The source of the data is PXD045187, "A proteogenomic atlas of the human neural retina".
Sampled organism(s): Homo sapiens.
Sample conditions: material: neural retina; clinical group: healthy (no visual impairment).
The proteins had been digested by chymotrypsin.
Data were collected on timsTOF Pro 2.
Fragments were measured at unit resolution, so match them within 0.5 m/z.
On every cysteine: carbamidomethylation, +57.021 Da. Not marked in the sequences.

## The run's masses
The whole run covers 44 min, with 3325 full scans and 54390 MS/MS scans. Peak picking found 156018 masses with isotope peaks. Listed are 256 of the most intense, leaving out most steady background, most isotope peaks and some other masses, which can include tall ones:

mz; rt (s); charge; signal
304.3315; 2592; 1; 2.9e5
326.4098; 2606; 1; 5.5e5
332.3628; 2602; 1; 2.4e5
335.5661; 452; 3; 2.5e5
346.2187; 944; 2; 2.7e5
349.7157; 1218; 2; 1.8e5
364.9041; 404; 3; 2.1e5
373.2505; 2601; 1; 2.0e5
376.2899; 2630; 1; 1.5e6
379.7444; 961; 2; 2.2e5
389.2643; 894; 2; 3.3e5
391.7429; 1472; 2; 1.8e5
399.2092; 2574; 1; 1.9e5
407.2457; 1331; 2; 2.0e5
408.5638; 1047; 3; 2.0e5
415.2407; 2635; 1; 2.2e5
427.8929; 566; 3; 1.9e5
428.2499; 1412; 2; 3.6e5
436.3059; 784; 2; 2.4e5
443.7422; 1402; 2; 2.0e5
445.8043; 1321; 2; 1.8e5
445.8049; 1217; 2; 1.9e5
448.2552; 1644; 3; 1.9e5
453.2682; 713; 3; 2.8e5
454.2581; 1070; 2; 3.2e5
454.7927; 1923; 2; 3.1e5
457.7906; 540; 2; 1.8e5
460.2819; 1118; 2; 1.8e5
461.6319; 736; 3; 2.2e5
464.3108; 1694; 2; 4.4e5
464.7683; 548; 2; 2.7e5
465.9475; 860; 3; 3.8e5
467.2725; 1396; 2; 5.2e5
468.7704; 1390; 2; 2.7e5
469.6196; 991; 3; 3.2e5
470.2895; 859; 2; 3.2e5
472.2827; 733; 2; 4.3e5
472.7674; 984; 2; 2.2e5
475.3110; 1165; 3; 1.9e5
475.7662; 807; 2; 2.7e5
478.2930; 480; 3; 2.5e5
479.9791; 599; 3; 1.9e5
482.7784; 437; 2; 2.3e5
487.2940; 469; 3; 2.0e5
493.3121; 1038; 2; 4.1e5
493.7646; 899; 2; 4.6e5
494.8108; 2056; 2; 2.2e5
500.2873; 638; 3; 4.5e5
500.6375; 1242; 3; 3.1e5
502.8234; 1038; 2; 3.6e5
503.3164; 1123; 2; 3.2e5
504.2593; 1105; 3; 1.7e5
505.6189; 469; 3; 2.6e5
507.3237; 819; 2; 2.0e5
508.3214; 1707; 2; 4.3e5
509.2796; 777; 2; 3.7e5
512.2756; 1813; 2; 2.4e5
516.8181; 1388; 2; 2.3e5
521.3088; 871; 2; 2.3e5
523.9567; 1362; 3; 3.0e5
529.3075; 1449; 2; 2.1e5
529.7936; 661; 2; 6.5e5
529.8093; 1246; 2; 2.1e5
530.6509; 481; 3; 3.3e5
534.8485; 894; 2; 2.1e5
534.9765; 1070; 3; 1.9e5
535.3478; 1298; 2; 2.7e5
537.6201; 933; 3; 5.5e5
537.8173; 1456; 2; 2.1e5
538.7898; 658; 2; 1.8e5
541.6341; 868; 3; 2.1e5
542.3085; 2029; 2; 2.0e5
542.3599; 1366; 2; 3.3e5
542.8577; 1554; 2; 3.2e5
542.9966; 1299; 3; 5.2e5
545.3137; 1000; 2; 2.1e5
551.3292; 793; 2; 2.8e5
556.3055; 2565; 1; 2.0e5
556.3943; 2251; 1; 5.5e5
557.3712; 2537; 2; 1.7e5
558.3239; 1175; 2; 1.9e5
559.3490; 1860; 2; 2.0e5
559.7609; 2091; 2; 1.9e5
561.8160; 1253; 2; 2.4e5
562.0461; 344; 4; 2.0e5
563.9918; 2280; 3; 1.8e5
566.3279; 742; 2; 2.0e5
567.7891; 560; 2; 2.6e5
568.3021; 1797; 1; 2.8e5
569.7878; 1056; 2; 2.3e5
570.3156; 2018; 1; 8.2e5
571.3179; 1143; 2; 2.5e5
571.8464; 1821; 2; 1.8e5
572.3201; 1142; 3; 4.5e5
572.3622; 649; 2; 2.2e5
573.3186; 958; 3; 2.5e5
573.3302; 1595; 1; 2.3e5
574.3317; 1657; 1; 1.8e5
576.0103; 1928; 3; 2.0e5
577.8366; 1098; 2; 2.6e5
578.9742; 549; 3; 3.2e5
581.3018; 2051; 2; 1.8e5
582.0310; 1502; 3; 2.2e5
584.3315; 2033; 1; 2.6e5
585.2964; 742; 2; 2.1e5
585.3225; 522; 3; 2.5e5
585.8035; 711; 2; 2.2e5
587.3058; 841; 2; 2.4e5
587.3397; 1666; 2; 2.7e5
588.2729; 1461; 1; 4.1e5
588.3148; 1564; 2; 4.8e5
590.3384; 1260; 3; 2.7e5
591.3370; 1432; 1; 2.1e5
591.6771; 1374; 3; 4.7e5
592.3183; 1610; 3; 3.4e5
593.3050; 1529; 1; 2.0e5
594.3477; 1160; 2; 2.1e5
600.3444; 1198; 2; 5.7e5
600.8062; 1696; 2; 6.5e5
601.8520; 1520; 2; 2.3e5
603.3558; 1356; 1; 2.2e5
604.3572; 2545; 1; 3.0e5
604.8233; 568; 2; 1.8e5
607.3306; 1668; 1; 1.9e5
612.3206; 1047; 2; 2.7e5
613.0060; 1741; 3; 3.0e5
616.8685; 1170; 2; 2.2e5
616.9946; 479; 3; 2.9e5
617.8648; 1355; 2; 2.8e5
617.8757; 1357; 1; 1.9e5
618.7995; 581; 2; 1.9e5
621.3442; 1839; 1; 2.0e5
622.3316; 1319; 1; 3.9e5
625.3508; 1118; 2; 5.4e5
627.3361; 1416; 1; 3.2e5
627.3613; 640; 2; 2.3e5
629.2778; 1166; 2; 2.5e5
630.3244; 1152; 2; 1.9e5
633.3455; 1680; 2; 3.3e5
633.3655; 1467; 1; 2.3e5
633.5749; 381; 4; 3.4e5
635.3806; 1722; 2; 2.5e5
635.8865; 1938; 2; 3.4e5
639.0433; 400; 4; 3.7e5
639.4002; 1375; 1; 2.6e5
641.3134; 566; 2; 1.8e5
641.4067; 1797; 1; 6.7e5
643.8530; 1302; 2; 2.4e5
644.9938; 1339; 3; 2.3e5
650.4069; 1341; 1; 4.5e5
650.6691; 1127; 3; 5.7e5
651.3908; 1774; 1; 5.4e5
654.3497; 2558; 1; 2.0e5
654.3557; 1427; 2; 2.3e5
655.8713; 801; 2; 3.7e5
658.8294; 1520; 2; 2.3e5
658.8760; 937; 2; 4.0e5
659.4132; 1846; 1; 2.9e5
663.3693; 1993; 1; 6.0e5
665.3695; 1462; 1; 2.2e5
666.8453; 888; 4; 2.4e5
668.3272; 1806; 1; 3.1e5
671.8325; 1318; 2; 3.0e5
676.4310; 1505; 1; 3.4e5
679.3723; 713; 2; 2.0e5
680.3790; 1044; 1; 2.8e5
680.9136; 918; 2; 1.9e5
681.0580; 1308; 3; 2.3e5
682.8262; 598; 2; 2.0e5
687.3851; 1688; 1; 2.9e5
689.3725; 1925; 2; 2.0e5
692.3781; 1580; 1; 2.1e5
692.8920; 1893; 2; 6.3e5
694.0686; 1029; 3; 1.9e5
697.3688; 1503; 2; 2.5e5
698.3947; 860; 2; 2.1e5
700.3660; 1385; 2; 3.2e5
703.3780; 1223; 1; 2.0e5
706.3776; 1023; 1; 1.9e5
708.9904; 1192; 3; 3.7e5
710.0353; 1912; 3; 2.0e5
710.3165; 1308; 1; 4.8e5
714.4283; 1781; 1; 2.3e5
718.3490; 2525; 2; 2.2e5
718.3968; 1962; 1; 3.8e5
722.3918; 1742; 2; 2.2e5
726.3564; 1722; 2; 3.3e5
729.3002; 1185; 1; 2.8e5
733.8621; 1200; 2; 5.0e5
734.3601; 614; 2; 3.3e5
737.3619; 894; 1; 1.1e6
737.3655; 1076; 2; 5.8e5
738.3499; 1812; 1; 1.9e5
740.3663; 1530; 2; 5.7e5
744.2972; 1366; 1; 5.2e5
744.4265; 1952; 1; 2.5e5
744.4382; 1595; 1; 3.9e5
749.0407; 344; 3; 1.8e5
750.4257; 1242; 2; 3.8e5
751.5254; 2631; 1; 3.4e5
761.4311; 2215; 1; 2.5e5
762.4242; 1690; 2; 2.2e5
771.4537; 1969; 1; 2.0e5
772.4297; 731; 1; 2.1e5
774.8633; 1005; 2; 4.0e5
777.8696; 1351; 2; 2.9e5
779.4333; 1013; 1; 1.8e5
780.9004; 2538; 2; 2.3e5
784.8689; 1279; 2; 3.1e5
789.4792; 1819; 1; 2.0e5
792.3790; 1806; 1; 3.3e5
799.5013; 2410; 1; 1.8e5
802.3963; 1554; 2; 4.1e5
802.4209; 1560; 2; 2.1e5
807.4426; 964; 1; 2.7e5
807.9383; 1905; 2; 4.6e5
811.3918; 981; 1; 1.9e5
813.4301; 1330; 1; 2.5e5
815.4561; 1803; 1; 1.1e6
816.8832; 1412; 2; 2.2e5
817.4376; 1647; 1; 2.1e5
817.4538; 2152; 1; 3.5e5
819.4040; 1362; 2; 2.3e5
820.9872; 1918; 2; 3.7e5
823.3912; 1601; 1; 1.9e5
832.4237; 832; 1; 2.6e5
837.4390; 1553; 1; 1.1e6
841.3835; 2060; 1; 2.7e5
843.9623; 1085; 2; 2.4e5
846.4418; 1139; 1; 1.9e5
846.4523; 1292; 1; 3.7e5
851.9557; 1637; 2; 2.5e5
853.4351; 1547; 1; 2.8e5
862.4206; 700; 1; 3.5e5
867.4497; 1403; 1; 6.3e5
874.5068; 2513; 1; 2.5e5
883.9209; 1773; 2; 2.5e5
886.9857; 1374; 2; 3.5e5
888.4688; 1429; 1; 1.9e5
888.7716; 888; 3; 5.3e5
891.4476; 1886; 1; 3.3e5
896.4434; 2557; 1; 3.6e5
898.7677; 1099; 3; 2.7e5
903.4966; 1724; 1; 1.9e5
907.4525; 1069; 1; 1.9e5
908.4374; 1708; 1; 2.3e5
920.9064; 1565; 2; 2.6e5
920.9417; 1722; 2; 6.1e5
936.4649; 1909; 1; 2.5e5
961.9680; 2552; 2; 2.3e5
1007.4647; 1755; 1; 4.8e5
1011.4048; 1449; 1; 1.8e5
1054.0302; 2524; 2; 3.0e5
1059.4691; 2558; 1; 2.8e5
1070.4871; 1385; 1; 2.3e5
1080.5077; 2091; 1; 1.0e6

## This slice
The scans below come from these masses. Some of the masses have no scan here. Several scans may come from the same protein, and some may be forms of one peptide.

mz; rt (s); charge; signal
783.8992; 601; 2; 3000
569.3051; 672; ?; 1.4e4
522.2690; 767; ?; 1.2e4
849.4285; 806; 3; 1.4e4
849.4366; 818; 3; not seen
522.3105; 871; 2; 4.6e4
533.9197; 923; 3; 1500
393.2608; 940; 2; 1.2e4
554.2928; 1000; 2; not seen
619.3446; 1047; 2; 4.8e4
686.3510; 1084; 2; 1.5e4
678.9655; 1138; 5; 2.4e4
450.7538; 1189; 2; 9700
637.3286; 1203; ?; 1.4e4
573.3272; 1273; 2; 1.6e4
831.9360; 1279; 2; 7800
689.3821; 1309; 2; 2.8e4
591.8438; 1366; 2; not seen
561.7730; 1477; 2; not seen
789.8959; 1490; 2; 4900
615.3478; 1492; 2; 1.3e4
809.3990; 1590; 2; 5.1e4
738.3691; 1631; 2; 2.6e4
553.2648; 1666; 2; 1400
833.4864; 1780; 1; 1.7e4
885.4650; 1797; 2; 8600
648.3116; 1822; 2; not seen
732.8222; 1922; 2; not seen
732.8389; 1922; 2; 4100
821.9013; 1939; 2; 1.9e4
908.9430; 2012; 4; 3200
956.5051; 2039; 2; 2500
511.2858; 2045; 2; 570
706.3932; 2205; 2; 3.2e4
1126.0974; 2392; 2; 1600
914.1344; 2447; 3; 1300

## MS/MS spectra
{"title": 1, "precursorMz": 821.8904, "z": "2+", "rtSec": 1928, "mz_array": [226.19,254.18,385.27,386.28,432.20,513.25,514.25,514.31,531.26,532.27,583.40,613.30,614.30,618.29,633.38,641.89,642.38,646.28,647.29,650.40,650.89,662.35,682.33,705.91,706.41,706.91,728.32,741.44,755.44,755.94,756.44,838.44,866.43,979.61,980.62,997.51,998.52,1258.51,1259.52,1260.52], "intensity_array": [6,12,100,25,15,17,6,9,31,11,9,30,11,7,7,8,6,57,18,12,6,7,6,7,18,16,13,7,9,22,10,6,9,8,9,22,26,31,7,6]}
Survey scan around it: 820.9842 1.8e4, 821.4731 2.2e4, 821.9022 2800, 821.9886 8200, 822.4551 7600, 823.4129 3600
Proposed peptides:
  ESSQVDPGTDLEPGVL (90%)
From: Band 4.1-like protein 3 (EPB41L3, Q9Y2J2)
What each peak is:
385.27,y4+
386.28,y4+ 13C
432.20,b4+
513.25,b5-H2O+
531.26,b5+
532.27,b5+ 13C
618.29,a6+
646.28,b6+
647.29,b6+ 13C
979.61,y10-H2O+
997.51,y10+
998.52,b10-H2O+
1258.51,b12+
1259.52,b12+ 13C

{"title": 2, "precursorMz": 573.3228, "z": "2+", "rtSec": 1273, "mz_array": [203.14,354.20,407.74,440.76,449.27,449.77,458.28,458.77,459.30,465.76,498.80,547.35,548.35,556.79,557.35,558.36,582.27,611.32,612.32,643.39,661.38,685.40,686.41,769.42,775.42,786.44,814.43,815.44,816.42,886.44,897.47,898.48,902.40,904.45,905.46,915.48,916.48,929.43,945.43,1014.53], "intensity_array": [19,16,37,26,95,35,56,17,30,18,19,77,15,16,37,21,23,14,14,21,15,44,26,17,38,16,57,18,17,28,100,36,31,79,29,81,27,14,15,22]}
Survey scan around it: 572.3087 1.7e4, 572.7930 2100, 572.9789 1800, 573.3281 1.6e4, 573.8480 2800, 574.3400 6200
Proposed peptides:
  TEKVVQETVL (95%)
From: Band 4.1-like protein 3 (EPB41L3, Q9Y2J2)
What each peak is:
203.14,a2+
407.74,b7++
458.28,b4+
557.35,b5+
685.40,b6+
769.42,y7-H2O+
786.44,a7+
814.43,b7+
815.44,b7+ 13C
897.47,b8-H2O+
898.48,b8-H2O+ 13C
915.48,y8+ or b8+
1014.53,b9+

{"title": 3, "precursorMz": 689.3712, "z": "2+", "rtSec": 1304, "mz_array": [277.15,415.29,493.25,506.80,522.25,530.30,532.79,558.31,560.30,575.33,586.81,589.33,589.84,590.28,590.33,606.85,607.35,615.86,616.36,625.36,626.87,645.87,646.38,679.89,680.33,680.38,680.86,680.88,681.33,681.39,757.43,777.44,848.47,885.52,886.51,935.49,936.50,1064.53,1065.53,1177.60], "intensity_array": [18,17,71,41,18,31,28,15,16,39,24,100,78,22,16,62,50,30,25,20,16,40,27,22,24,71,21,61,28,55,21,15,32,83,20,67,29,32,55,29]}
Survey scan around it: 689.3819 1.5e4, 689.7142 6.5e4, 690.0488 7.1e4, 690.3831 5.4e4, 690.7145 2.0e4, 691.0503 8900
Proposed peptides:
  SLLESARKPTEF (99%)
From: Band 4.1-like protein 3 (EPB41L3, Q9Y2J2)
What each peak is:
277.15,y2-H2O+
415.29,a4+
493.25,y4+
530.30,b5+
532.79,y9++
589.33,y10++
606.85,b11++
645.87,y11++
680.38,p-H2O++
757.43,b7+
777.44,y6+
848.47,y7+
885.52,b8+
886.51,b8+ 13C
935.49,y8+
936.50,y8+ 13C
1064.53,y9+
1177.60,y10+

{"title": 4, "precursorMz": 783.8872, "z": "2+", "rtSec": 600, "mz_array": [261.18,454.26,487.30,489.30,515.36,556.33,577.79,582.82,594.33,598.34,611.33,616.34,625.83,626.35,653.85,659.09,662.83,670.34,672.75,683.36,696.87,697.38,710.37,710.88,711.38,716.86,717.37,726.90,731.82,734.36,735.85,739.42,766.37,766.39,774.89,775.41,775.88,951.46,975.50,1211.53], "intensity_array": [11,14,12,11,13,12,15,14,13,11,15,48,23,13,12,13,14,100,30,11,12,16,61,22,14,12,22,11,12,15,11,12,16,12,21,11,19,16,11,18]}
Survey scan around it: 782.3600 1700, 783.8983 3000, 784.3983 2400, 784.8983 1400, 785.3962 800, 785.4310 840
Proposed peptides:
  VQKMETKTESSGIE (99%)
From: Band 4.1-like protein 3 (EPB41L3, Q9Y2J2)
What each peak is:
261.18,y2+
487.30,b4+
598.34,b5-H2O+
616.34,b5+
653.85,b12++
670.34,y12++
710.37,b13++
717.37,b6+
734.36,y13++
774.89,p-H2O++
951.46,y9+
1211.53,y11+

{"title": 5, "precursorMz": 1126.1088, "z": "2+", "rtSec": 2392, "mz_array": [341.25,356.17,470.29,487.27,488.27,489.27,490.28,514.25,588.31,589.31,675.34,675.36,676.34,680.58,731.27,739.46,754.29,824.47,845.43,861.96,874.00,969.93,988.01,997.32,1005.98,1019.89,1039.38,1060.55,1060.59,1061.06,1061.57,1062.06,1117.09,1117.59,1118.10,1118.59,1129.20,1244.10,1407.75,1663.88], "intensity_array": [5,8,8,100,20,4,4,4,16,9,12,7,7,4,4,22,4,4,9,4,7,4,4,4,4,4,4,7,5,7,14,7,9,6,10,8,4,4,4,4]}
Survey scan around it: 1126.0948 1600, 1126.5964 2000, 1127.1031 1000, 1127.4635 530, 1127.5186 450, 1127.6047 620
Proposed peptides:
  VIQELRPTLNELGISTPEEL (90%)
From: Cytochrome c oxidase subunit 5A, mitochondrial (COX5A, P20674)
What each peak is:
341.25,b3+
470.29,b4+
487.27,y4+
488.27,y4+ 13C
588.31,y5+
675.34,y6+
739.46,b6+
845.43,y8+
1060.55,b19++
1117.09,p-H2O++
1118.10,p-NH3++
1663.88,b15+

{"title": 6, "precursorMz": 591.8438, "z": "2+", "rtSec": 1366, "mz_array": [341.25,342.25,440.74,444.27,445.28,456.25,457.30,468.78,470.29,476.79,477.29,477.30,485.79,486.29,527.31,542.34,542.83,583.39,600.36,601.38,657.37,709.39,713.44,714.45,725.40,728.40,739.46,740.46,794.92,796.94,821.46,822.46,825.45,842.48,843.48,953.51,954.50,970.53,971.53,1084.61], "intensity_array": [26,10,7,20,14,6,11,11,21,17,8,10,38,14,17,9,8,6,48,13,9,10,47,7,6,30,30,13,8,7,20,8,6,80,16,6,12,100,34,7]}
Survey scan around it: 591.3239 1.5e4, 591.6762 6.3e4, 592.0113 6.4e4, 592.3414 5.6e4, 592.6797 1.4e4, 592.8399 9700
Compared with scan 5, this peptide measures about 1068.53 Da lighter. The peaks in common include that scan's b3+, b4+ and b6+.
Proposed peptides:
  VIQELRPTLN (99%)
From: Cytochrome c oxidase subunit 5A, mitochondrial (COX5A, P20674)
What each peak is:
341.25,b3+
444.27,y4+
470.29,b4+
476.79,y8-H2O++
485.79,y8++
542.34,y9++
600.36,y5+
601.38,y5+ 13C
713.44,y6+
714.45,y6+ 13C
739.46,b6+
740.46,b6+ 13C
825.45,y7-NH3+
842.48,y7+
843.48,y7+ 13C
953.51,y8-NH3+
970.53,y8+
971.53,y8+ 13C

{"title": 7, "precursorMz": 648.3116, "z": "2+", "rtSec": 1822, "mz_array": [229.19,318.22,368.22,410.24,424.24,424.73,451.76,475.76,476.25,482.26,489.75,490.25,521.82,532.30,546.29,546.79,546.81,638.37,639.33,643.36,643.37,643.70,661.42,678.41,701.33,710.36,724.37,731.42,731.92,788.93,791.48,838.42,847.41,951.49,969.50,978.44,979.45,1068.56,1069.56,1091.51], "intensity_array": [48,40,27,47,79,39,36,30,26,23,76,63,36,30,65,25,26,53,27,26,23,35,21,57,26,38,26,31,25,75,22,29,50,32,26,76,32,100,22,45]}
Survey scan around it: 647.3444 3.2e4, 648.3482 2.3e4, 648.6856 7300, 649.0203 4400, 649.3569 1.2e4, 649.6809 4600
Proposed peptides:
  [Gln->pyro-Glu]-QQKNIDHMLW (99%)
From: Putative peptidyl-tRNA hydrolase PTRHD1 (PTRHD1, Q6GMV3)
What each peak is:
318.22,y2+
368.22,b3+
424.24,b7++
482.26,b4+
489.75,b8++
546.29,b9++
701.33,y5+
710.36,b6+
847.41,b7+
978.44,b8+
979.45,b8+ 13C
1091.51,b9+

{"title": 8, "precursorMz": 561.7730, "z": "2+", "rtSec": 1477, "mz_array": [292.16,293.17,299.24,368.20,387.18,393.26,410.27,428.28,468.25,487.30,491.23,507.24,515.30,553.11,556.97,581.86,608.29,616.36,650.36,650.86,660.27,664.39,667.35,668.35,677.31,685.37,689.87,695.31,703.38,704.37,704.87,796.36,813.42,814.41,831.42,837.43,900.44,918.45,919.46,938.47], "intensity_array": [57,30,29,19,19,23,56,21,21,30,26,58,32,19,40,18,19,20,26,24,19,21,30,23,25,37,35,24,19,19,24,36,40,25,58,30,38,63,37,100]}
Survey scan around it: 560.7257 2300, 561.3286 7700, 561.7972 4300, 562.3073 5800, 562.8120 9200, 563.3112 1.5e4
Proposed peptides:
  IGGVTSTSQSW (99%)
From: Band 4.1-like protein 3 (EPB41L3, Q9Y2J2)
What each peak is:
292.16,y2+
299.24,a4+
410.27,b5-H2O+
428.28,b5+
507.24,y4+
515.30,b6+
553.11,p-H2O++
608.29,y5+
616.36,b7+
677.31,y6-H2O+
685.37,b8-H2O+
695.31,y6+
703.38,b8+
796.36,y7+
813.42,b9-H2O+
831.42,b9+
900.44,b10-H2O+
918.45,b10+
919.46,b10+ 13C

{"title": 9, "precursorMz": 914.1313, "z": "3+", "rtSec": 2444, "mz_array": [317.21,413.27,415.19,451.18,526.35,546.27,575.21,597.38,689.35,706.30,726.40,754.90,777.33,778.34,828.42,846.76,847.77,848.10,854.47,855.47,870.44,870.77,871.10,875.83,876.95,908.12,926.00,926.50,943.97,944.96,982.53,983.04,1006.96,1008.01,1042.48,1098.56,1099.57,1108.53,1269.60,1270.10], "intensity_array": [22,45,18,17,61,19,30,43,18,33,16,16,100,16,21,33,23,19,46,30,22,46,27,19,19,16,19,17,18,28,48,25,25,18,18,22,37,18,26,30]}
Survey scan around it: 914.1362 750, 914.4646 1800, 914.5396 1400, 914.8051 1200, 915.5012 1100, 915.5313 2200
Proposed peptides:
  AIDLIAEQPVSEVETRVIACDGGGGAL (90%)
From: NADH dehydrogenase [ubiquinone] iron-sulfur protein 6, mitochondrial (NDUFS6, O75380)
What each peak is:
317.21,y4+
413.27,b4+
526.35,b5+
546.27,y7+
597.38,b6+
706.30,y8+
726.40,b7+
777.33,y9+
778.34,y9+ 13C
854.47,b8+
855.47,b8+ 13C
908.12,p-H2O+++
926.00,b17++
943.97,y19++
982.53,b18++
1098.56,b20++
1108.53,y22++
1270.10,b25++

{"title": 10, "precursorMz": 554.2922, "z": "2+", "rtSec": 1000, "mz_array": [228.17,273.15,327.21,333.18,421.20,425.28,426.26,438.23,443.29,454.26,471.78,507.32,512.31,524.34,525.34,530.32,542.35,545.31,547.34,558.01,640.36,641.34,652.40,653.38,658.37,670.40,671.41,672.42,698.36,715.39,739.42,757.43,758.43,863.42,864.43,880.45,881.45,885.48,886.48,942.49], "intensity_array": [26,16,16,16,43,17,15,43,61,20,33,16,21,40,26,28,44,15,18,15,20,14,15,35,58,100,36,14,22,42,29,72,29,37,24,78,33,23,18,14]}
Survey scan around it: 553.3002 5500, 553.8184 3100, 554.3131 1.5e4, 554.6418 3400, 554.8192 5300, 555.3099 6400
Proposed peptides:
  NIKSVQSQGF (99%)
From: ADP-ribosylation factor-like protein 3 (ARL3, P36405)
What each peak is:
228.17,b2+
333.18,y3-H2O+
421.20,y4-NH3+
425.28,b4-H2O+
438.23,y4+
443.29,b4+
471.78,b9++
524.34,b5-H2O+
542.35,b5+
545.31,p-H2O++
652.40,b6-H2O+
653.38,b6-NH3+
670.40,b6+
671.41,b6+ 13C
739.42,b7-H2O+
757.43,b7+
758.43,b7+ 13C
880.45,y8+
881.45,y8+ 13C
885.48,b8+
942.49,b9+

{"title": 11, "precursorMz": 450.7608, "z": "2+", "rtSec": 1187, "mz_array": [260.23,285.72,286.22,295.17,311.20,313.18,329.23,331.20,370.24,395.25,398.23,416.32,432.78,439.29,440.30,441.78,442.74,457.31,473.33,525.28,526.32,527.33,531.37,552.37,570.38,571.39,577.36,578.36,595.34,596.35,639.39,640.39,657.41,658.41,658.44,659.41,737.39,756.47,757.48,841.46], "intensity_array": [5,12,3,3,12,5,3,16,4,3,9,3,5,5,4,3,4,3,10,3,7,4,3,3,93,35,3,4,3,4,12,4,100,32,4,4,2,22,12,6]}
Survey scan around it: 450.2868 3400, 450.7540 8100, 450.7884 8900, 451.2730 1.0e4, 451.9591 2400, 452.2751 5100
Proposed peptides:
  GSVSPGGVKL (99%)
From: Band 4.1-like protein 3 (EPB41L3, Q9Y2J2)
What each peak is:
260.23,y2+
285.72,y6++
313.18,b4-H2O+
329.23,y7++
331.20,b4+
398.23,y4-H2O+
416.32,y4+
441.78,p-H2O++
457.31,a6+
473.33,y5+
552.37,y6-H2O+
570.38,y6+
571.39,y6+ 13C
639.39,y7-H2O+
657.41,y7+
658.41,y7+ 13C
756.47,y8+
757.48,y8+ 13C

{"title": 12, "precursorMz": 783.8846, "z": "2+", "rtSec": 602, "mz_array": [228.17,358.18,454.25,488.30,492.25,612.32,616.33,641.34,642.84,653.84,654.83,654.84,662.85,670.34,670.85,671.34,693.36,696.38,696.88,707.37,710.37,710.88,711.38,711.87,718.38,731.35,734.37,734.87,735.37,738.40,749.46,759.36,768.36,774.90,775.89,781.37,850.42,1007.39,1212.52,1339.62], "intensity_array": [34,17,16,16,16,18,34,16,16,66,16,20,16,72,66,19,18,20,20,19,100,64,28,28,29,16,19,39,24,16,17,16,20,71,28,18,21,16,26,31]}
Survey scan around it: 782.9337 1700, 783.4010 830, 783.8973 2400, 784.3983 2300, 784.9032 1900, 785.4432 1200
Same precursor as scan 4 and at about the same time. Shared peaks include scan 4's b5+, b12++, b13++, y12++ and y13++.
Proposed peptides:
  VQKMETKTESSGIE (99%)
From: Band 4.1-like protein 3 (EPB41L3, Q9Y2J2)
What each peak is:
228.17,b2+
492.25,y5+
616.33,b5+
653.84,b12++
670.34,y12++
710.37,b13++
734.37,y13++
774.90,p-H2O++
850.42,y8+
1339.62,y12+

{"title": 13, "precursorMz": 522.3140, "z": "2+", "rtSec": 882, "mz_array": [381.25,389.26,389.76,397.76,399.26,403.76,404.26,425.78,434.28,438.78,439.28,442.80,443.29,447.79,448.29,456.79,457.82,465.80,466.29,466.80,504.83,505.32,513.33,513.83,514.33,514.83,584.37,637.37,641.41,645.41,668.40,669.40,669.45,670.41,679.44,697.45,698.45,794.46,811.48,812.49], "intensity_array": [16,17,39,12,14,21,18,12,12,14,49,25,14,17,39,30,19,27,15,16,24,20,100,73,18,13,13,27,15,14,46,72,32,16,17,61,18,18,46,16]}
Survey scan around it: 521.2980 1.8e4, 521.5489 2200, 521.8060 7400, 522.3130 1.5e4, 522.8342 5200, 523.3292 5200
Proposed peptides:
  ELRKGINTL (90%)
  ELRNKGITI (5%)
More than one peptide fits the precursor and some of the fragments.
From: Cytochrome c oxidase subunit 5A, mitochondrial (COX5A, P20674)
What each peak is, taking the likeliest candidate:
381.25,b3-H2O+
399.26,b3+
443.29,y4-NH3+
456.79,b8++
513.33,p-H2O++
584.37,b5+
645.41,y6+
679.44,b6-H2O+
697.45,b6+
698.45,b6+ 13C
794.46,b7-NH3+
811.48,b7+
812.49,b7+ 13C

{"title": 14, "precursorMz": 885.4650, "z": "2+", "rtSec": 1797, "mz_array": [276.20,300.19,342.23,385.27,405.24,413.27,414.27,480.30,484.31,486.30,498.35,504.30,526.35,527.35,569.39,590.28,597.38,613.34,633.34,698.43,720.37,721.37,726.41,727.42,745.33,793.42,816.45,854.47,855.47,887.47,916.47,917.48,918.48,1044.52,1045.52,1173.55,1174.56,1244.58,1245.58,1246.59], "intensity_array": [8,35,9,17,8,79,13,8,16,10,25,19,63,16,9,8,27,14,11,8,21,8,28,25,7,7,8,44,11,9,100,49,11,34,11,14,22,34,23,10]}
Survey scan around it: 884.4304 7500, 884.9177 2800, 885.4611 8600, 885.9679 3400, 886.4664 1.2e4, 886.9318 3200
Compared with scan 9, this peptide measures about 970.46 Da lighter. Shared peaks include scan 9's b4+, b5+, b6+, b7+ and b8+.
Proposed peptides:
  AIDLIAEQPVSEVETR (99%)
From: NADH dehydrogenase [ubiquinone] iron-sulfur protein 6, mitochondrial (NDUFS6, O75380)
What each peak is:
276.20,y2+
300.19,b3+
385.27,a4+
405.24,y3+
413.27,b4+
414.27,b4+ 13C
486.30,y4-H2O+
498.35,a5+
504.30,y4+
526.35,b5+
527.35,b5+ 13C
569.39,a6+
597.38,b6+
633.34,y5+
698.43,a7+
720.37,y6+
721.37,y6+ 13C
726.41,b7+
793.42,y14++
854.47,b8+
855.47,b8+ 13C
916.47,y8+
917.48,y8+ 13C
1044.52,y9+
1045.52,y9+ 13C
1173.55,y10+
1244.58,y11+
1245.58,y11+ 13C

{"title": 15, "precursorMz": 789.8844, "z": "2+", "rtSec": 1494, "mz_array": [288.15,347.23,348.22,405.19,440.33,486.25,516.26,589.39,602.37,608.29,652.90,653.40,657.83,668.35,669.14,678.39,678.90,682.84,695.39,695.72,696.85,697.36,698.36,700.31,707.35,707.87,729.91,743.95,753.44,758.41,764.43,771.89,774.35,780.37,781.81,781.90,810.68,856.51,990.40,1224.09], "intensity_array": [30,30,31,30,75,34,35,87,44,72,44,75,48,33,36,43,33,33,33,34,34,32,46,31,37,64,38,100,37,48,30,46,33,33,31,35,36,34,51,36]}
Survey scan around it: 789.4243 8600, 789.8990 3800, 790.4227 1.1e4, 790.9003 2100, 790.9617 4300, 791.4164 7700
Proposed peptides: unknown

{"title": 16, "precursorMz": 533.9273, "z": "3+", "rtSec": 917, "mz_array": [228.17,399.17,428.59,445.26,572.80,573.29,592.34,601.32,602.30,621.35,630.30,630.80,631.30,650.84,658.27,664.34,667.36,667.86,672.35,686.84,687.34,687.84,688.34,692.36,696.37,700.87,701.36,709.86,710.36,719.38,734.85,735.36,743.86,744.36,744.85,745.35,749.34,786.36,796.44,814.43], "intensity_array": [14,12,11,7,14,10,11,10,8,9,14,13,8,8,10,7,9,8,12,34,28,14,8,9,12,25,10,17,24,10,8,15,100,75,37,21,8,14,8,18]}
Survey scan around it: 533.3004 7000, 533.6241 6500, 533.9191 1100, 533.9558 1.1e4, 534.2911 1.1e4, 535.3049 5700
Proposed peptides:
  INLDKETKTGTCGY (99%)
From: NADH dehydrogenase [ubiquinone] iron-sulfur protein 6, mitochondrial (NDUFS6, O75380)
What each peak is:
228.17,b2+
399.17,y3+
572.80,y10++
592.34,b11-H2O++
601.32,b11++
630.30,y11++
658.27,y6+
672.35,b12-H2O++
686.84,y12++
696.37,b6-NH3+
700.87,b13-H2O++
709.86,b13++
743.86,y13++
786.36,y7+
796.44,b7-H2O+
814.43,b7+

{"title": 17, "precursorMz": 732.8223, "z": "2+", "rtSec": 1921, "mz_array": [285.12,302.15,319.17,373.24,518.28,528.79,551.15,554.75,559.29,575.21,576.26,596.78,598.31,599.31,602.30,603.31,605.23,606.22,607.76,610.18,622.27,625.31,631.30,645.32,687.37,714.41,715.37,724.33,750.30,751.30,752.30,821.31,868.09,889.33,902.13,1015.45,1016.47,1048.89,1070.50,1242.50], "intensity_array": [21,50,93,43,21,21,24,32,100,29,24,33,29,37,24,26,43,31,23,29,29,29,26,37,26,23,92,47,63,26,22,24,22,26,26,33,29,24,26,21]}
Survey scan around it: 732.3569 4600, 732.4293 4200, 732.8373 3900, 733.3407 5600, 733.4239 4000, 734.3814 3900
Proposed peptides:
  SALTGEGVQDGMNW (90%)
From: ADP-ribosylation factor-like protein 3 (ARL3, P36405)
What each peak is:
302.15,y2-NH3+
319.17,y2+
373.24,b4+
559.29,b6+
598.31,b7-H2O+
605.23,y5-NH3+
622.27,y5+
687.37,a8+
715.37,b8+
750.30,y6+
751.30,y6+ 13C
889.33,y8-NH3+
1015.45,b11+
1242.50,b13-H2O+

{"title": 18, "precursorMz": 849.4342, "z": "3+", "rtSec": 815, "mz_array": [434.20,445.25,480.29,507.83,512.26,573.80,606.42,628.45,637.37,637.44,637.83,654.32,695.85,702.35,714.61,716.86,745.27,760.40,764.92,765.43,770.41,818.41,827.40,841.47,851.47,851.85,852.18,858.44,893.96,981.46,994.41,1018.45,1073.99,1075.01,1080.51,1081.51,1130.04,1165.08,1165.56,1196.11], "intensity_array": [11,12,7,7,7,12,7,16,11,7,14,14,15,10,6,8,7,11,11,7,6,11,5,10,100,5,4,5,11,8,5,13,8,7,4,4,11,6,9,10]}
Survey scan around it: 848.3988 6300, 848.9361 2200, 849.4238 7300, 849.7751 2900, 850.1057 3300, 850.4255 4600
Proposed peptides:
  TGIKGKEGSALTEGAKEEGGEEVAKA (99%)
From: Band 4.1-like protein 3 (EPB41L3, Q9Y2J2)
What each peak is:
445.25,y9++
573.80,y11++
637.83,y13++
702.35,y14++
760.40,y8+
764.92,b16++
841.47,b9-NH3+
858.44,b9+
893.96,b18++
981.46,y20++
1018.45,y10+
1073.99,y22++
1165.56,b24++

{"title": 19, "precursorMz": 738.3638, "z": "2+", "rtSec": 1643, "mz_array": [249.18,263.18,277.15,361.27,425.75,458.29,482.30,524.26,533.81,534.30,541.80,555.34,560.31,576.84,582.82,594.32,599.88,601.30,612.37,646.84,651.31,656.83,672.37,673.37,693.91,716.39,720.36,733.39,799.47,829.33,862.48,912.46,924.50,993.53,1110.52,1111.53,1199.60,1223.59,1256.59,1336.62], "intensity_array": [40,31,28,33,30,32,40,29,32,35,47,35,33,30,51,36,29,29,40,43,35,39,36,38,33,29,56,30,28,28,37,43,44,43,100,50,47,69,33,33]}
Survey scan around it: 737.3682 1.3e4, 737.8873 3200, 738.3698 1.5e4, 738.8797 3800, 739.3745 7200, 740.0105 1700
Proposed peptides:
  FESSTVKTETISF (90%)
From: Band 4.1-like protein 3 (EPB41L3, Q9Y2J2)
What each peak is:
249.18,a2+
277.15,b2+
524.26,a5+
534.30,b5-H2O+
612.37,b11++
651.31,b6+
924.50,y8+
1110.52,b10+
1111.53,b10+ 13C
1199.60,y11+
1223.59,b11+

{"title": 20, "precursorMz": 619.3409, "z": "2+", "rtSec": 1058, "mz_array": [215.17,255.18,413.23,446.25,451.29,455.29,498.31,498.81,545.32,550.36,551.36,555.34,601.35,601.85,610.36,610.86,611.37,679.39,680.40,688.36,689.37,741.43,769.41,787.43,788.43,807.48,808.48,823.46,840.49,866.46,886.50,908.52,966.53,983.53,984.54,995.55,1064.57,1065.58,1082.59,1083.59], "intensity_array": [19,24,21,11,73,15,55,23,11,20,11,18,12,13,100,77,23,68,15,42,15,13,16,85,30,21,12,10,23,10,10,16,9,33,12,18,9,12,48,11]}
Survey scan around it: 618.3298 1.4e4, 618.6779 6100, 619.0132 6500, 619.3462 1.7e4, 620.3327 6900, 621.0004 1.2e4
Proposed peptides:
  EISTKEVPVVH (99%)
From: Band 4.1-like protein 3 (EPB41L3, Q9Y2J2)
What each peak is:
215.17,a2+
255.18,y2+
413.23,b4-H2O+
451.29,y4+
498.31,y9++
550.36,y5+
610.36,p-H2O++
679.39,y6+
680.40,y6+ 13C
688.36,b6+
689.37,b6+ 13C
769.41,b7-H2O+
787.43,b7+
788.43,b7+ 13C
807.48,y7+
808.48,y7+ 13C
866.46,b8-H2O+
908.52,y8+
966.53,b9-NH3+
983.53,b9+
984.54,b9+ 13C
995.55,y9+
1064.57,b10-H2O+
1065.58,b10-NH3+
1082.59,b10+
1083.59,b10+ 13C

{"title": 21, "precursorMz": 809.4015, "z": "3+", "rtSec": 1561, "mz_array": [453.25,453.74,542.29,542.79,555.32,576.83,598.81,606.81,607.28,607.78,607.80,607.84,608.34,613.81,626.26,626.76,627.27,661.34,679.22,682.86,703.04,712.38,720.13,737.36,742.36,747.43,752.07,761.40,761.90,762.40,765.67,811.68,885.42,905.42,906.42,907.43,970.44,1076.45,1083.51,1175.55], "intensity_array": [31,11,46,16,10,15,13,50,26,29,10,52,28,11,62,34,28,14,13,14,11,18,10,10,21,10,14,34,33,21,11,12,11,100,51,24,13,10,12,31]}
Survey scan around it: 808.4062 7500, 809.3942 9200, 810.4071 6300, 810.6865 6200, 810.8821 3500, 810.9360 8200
Proposed peptides:
  AARQEDAPMIEPLVPEETKQSS (90%)
From: Band 4.1-like protein 3 (EPB41L3, Q9Y2J2)
What each peak is:
453.25,y8++
542.29,b10++
606.81,b11++
607.84,y11++
661.34,y6-H2O+
679.22,y6+
703.04,b13-H2O++ or b19+++
742.36,b7+
761.40,b14++
905.42,y8+
906.42,y8+ 13C
970.44,b9+
1083.51,b10+

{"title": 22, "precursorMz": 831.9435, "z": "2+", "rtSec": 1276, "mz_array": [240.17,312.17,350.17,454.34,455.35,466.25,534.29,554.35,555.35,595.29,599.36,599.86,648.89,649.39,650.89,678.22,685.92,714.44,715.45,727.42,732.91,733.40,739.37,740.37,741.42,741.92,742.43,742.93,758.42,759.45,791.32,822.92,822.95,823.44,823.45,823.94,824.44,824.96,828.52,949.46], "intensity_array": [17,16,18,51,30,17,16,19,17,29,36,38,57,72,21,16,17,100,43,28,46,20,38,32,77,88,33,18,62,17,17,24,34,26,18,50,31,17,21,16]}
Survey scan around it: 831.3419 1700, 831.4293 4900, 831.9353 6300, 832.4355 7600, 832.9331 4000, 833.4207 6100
Proposed peptides:
  IALRPYPKEEVGQY (99%)
From: Putative peptidyl-tRNA hydrolase PTRHD1 (PTRHD1, Q6GMV3)
What each peak is:
350.17,y3-NH3+
454.34,b4+
466.25,y4+
534.29,b5-NH3+
595.29,y5+
599.36,b10++
648.89,b11++
714.44,b6+
715.45,b6+ 13C
741.42,b13++
822.95,p-H2O++
949.46,y8+

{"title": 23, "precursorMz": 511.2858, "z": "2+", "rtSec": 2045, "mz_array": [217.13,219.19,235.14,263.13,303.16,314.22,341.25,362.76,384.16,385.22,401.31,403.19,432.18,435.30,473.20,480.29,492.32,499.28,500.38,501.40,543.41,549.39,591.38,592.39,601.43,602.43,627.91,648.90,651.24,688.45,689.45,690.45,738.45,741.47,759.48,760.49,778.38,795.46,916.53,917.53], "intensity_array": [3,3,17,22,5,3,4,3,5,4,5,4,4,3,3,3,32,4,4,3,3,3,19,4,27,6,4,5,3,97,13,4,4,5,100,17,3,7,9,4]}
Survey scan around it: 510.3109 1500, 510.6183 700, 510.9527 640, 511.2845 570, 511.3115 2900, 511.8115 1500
Proposed peptides:
  DFASTVRIL (99%)
From: Cytochrome c oxidase subunit 5A, mitochondrial (COX5A, P20674)
What each peak is:
235.14,a2+
263.13,b2+
401.31,y3+
403.19,b4-H2O+
500.38,y4+
601.43,y5+
602.43,y5+ 13C
688.45,y6+
689.45,y6+ 13C
741.47,y7-H2O+
759.48,y7+
760.49,y7+ 13C

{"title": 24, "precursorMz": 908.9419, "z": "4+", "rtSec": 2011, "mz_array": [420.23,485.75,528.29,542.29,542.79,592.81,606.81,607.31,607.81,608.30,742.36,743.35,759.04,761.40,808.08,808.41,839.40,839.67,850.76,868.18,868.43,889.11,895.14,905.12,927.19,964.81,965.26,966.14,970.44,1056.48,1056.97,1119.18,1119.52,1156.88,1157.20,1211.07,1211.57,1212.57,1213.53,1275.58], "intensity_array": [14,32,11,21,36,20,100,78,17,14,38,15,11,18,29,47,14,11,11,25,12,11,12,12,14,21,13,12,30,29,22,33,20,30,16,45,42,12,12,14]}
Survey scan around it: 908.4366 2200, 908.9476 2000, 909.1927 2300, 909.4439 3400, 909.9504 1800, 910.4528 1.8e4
Compared with scan 21, this peptide measures about 1206.56 Da heavier. Recurring here: scan 21's b7+, b9+, b10++, b11++ and b14++. Shifted by that mass, divided by the ion's charge: that scan's y8++ to 1056.48 (y19++ here), y11++ to 1211.07 (y22++ here).
Proposed peptides:
  AARQEDAPMIEPLVPEETKQSSGEKLMDGSEIF (90%)
From: Band 4.1-like protein 3 (EPB41L3, Q9Y2J2)
What each peak is:
420.23,b8++
485.75,b9++
528.29,a5+
542.29,b10++
606.81,b11++
742.36,b7+
743.35,b7+ 13C
761.40,b14++
808.08,y22+++
839.40,b8+
850.76,y23+++
964.81,y26+++
970.44,b9+
1056.48,y19++
1119.18,b31+++
1156.88,b32+++
1211.07,y22++
1275.58,y23++

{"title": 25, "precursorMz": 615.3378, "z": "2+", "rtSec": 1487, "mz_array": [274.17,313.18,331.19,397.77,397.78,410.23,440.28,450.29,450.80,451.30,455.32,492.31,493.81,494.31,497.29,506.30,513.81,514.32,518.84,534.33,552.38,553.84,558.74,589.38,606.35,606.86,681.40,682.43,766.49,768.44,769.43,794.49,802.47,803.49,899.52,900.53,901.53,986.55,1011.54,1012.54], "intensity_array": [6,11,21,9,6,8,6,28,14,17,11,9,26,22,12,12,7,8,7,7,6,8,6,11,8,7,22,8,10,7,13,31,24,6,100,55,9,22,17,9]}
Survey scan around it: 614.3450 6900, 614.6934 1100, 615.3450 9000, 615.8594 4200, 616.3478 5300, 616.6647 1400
Relative to scan 11, this peptide measures about 329.15 Da heavier. The peaks in common include scan 11's b4+. Shifted by that mass, divided by the ion's charge: scan 11's y2+ to 589.38 (y5+ here), y5+ to 802.47 (y8+ here), y6+ to 899.52 (y9+ here), y6++ to 450.29 (y9++ here), y7+ to 986.55 (y10+ here).
Proposed peptides:
  GSVSPGGVKLEIS (99%)
From: Band 4.1-like protein 3 (EPB41L3, Q9Y2J2)
What each peak is:
313.18,b4-H2O+
331.19,b4+
410.23,b5-H2O+
450.29,y9++
493.81,y10++
506.30,b11++
514.32,a7+
534.33,y11-H2O++
589.38,y5+
606.35,p-H2O++
769.43,b9+
802.47,y8+
803.49,y8+ 13C
899.52,y9+
900.53,y9+ 13C
986.55,y10+
1011.54,b11+
1012.54,b11+ 13C

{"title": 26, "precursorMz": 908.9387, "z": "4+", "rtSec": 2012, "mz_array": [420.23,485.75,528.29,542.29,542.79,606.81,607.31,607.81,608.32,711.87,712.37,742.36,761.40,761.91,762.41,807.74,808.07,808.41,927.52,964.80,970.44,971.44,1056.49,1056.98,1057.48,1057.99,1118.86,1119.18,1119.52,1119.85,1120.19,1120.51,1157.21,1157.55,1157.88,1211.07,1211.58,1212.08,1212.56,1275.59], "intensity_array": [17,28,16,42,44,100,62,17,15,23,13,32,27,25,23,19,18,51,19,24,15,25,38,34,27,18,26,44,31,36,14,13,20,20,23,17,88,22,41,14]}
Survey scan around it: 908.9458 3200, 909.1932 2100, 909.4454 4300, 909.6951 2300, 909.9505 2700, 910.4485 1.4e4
Same precursor as scan 24 and at about the same time. The peaks in common include scan 24's b10++, b11++, b14++, b31+++, y19++, y22+++, y23++ and y26+++.
Proposed peptides:
  AARQEDAPMIEPLVPEETKQSSGEKLMDGSEIF (90%)
From: Band 4.1-like protein 3 (EPB41L3, Q9Y2J2)
What each peak is:
420.23,b8++
485.75,b9++
528.29,a5+
542.29,b10++
606.81,b11++
711.87,b13++
742.36,b7+
761.40,b14++
807.74,y22+++
964.80,y26+++
970.44,b9+
1056.49,y19++
1119.18,b31+++
1211.58,y22++
1275.59,y23++

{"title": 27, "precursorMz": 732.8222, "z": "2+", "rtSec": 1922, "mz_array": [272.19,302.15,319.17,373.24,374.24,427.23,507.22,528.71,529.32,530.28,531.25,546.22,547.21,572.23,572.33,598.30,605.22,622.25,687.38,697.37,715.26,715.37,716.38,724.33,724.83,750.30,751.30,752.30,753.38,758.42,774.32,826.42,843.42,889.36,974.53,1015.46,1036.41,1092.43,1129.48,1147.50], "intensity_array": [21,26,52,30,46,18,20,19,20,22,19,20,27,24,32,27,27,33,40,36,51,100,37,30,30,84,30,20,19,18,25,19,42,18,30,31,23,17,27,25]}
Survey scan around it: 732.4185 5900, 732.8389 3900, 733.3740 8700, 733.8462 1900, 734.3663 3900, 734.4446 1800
The same precursor as scan 17 and at about the same time. Recurring here: scan 17's b4+, b8+, b11+, y2+, y5+ and y6+.
Proposed peptides:
  SALTGEGVQDGMNW (99%)
From: ADP-ribosylation factor-like protein 3 (ARL3, P36405)
What each peak is:
272.19,b3+
302.15,y2-NH3+
319.17,y2+
373.24,b4+
507.22,y4+
598.30,b7-H2O+
605.22,y5-NH3+
622.25,y5+
697.37,b8-H2O+
715.37,b8+
716.38,b8+ 13C
750.30,y6+
751.30,y6+ 13C
826.42,b9-NH3+
843.42,b9+
889.36,y8-NH3+
1015.46,b11+
1092.43,y10+
1129.48,b12-NH3+

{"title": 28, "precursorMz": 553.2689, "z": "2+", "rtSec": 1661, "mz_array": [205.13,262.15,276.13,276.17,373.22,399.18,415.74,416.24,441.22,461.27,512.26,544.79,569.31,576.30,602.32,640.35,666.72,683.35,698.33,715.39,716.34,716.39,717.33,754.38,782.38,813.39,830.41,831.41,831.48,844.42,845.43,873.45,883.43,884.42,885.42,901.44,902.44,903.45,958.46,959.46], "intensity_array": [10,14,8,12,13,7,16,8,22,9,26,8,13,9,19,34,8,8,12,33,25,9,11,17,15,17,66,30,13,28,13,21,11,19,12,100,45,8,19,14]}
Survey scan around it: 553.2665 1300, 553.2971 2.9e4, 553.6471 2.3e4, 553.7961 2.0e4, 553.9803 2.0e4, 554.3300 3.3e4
Proposed peptides:
  FNKPDIDAW (99%)
From: Cytochrome c oxidase subunit 5A, mitochondrial (COX5A, P20674)
What each peak is:
205.13,y1+
262.15,b2+
276.17,y2+
373.22,b3-NH3+
415.74,b7++
602.32,b5+
698.33,b6-NH3+ or y6-H2O+
715.39,b6+
716.34,y6+
813.39,b7-NH3+
830.41,b7+
831.41,b7+ 13C
844.42,y7+
845.43,y7+ 13C
873.45,a8+
883.43,b8-H2O+
884.42,b8-NH3+
885.42,b8-NH3+ 13C
901.44,b8+
902.44,b8+ 13C
958.46,y8+
959.46,y8+ 13C

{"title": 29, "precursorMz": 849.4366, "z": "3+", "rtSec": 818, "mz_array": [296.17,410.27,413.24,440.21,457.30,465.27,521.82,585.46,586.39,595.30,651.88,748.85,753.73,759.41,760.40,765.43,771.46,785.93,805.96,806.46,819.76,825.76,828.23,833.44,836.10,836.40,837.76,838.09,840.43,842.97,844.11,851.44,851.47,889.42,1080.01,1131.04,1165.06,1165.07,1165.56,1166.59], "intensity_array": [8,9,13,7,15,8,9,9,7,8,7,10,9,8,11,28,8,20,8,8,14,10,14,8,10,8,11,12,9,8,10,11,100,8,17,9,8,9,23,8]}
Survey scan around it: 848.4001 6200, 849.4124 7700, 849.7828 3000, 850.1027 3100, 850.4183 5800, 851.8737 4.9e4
Proposed peptides:
  TGIKGKEGSALTEGAKEEGGEEVAKA (90%)
From: Band 4.1-like protein 3 (EPB41L3, Q9Y2J2)
What each peak is:
440.21,b5-NH3+
457.30,b5+
465.27,b10++
521.82,b11++
585.46,b6+
759.41,y23+++
760.40,y8+
771.46,b8+
836.10,y17-H2O++
840.43,b9-H2O+
889.42,y9+
1080.01,b22++
1165.56,b24++

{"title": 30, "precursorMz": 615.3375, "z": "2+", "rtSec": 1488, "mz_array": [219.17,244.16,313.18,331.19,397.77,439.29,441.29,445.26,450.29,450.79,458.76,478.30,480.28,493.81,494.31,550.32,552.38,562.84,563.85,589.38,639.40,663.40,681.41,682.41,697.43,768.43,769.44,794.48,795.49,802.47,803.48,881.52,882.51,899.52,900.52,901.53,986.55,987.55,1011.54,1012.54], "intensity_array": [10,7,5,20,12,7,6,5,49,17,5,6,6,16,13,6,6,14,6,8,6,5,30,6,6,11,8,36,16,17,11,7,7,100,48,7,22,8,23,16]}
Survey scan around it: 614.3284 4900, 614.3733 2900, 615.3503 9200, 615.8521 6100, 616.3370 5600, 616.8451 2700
Same precursor as scan 25 and at about the same time. Shared peaks include scan 25's b9+, b11+, y5+, y8+, y9+, y9++, y10+ and y10++.
Proposed peptides:
  GSVSPGGVKLEIS (99%)
From: Band 4.1-like protein 3 (EPB41L3, Q9Y2J2)
What each peak is:
219.17,y2+
244.16,b3+
313.18,b4-H2O+
331.19,b4+
441.29,y9-H2O++
450.29,y9++
493.81,y10++
562.84,b12++
589.38,y5+
769.44,b9+
802.47,y8+
803.48,y8+ 13C
881.52,y9-H2O+
899.52,y9+
900.52,y9+ 13C
986.55,y10+
987.55,y10+ 13C
1011.54,b11+
1012.54,b11+ 13C

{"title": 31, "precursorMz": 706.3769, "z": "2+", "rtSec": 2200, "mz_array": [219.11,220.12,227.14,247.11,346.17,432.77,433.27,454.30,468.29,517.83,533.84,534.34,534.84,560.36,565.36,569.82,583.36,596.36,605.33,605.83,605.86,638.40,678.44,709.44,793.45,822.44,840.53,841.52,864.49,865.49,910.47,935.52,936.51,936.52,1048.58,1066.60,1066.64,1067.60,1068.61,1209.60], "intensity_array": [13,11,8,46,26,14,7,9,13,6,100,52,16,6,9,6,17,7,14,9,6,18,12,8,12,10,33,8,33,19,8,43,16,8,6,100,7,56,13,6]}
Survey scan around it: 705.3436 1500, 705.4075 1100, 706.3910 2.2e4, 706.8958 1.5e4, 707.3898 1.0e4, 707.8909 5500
Proposed peptides:
  DMVPEPKIIDAAL (99%)
From: Cytochrome c oxidase subunit 5A, mitochondrial (COX5A, P20674)
What each peak is:
219.11,a2+
247.11,b2+
346.17,b3+
533.84,y10++
569.82,b10++
583.36,y11++
596.36,b11-H2O++
605.33,b11++
822.44,y8-H2O+
840.53,y8+
841.52,y8+ 13C
910.47,b8+
1048.58,y10-H2O+
1066.60,y10+
1209.60,b11+

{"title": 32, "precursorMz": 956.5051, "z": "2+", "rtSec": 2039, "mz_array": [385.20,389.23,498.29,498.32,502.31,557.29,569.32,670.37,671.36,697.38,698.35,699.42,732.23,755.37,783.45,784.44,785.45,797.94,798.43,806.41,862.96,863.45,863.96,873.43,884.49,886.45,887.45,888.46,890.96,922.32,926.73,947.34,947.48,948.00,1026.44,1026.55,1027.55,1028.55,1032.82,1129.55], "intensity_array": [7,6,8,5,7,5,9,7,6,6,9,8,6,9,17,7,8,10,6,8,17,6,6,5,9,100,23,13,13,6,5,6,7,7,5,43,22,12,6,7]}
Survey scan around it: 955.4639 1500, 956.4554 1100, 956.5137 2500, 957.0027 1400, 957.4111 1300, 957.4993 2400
Proposed peptides:
  ANKQDLLTAAPASEIAEGL (99%)
From: ADP-ribosylation factor-like protein 3 (ARL3, P36405)
What each peak is:
389.23,y4+
502.31,y5+
557.29,b5+
670.37,b6+
755.37,a7+
783.45,b7+
784.44,b7+ 13C
797.94,b16++
884.49,b8+
886.45,y9+
887.45,y9+ 13C
890.96,b18++
947.48,p-H2O++
1026.55,b10+
1027.55,b10+ 13C
1028.55,y11+
1129.55,y12+

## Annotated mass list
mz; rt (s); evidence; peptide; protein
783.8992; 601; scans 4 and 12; VQKMETKTESSGIE; EPB41L3
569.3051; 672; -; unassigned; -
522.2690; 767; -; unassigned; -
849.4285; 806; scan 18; TGIKGKEGSALTEGAKEEGGEEVAKA; EPB41L3
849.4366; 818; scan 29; TGIKGKEGSALTEGAKEEGGEEVAKA; EPB41L3
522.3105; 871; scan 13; ELRKGINTL; COX5A
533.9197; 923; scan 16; INLDKETKTGTCGY; NDUFS6
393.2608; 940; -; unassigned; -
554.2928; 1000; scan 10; NIKSVQSQGF; ARL3
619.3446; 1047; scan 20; EISTKEVPVVH; EPB41L3
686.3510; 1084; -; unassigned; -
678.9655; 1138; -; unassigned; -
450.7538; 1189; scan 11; GSVSPGGVKL; EPB41L3
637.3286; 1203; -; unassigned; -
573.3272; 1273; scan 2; TEKVVQETVL; EPB41L3
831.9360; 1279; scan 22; IALRPYPKEEVGQY; PTRHD1
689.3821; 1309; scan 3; SLLESARKPTEF; EPB41L3
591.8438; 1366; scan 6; VIQELRPTLN; COX5A
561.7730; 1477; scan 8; IGGVTSTSQSW; EPB41L3
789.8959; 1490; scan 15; unassigned; -
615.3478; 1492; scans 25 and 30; GSVSPGGVKLEIS; EPB41L3
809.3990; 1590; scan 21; AARQEDAPMIEPLVPEETKQSS; EPB41L3
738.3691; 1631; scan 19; FESSTVKTETISF; EPB41L3
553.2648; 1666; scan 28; FNKPDIDAW; COX5A
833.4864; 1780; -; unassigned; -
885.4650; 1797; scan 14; AIDLIAEQPVSEVETR; NDUFS6
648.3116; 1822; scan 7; [Gln->pyro-Glu]-QQKNIDHMLW; PTRHD1
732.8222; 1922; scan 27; SALTGEGVQDGMNW; ARL3
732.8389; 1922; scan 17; SALTGEGVQDGMNW; ARL3
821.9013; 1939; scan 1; ESSQVDPGTDLEPGVL; EPB41L3
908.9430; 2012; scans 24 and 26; AARQEDAPMIEPLVPEETKQSSGEKLMDGSEIF; EPB41L3
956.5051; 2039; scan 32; ANKQDLLTAAPASEIAEGL; ARL3
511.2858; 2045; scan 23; DFASTVRIL; COX5A
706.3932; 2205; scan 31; DMVPEPKIIDAAL; COX5A
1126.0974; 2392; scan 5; VIQELRPTLNELGISTPEEL; COX5A
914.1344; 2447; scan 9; AIDLIAEQPVSEVETRVIACDGGGGAL; NDUFS6

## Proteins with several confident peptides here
- Scans 1, 2, 3, 4, 8, 11, 12, 18, 19, 20, 21, 24, 25, 26, 29 and 30: 12 peptides of Band 4.1-like protein 3 (EPB41L3, Q9Y2J2). These scans cover residues 767-836, 848-857, 887-912, 946-979 and 988-1003 of its 1087 residues.
- Scans 5, 6, 13, 23, 28 and 31: 6 peptides of Cytochrome c oxidase subunit 5A, mitochondrial (COX5A, P20674). These scans cover residues 60-77, 81-93, 101-109 and 126-145 of its 150 residues.
- Scans 7 and 22: 2 peptides of Putative peptidyl-tRNA hydrolase PTRHD1 (PTRHD1, Q6GMV3). These scans cover residues 99-108 and 119-132 of its 140 residues.
- Scans 9, 14 and 16: 3 peptides of NADH dehydrogenase [ubiquinone] iron-sulfur protein 6, mitochondrial (NDUFS6, O75380). These scans cover residues 68-94 and 101-114 of its 124 residues.
- Scans 10, 17, 27 and 32: 3 peptides of ADP-ribosylation factor-like protein 3 (ARL3, P36405). These scans cover residues 52-61, 125-143 and 159-172 of its 182 residues.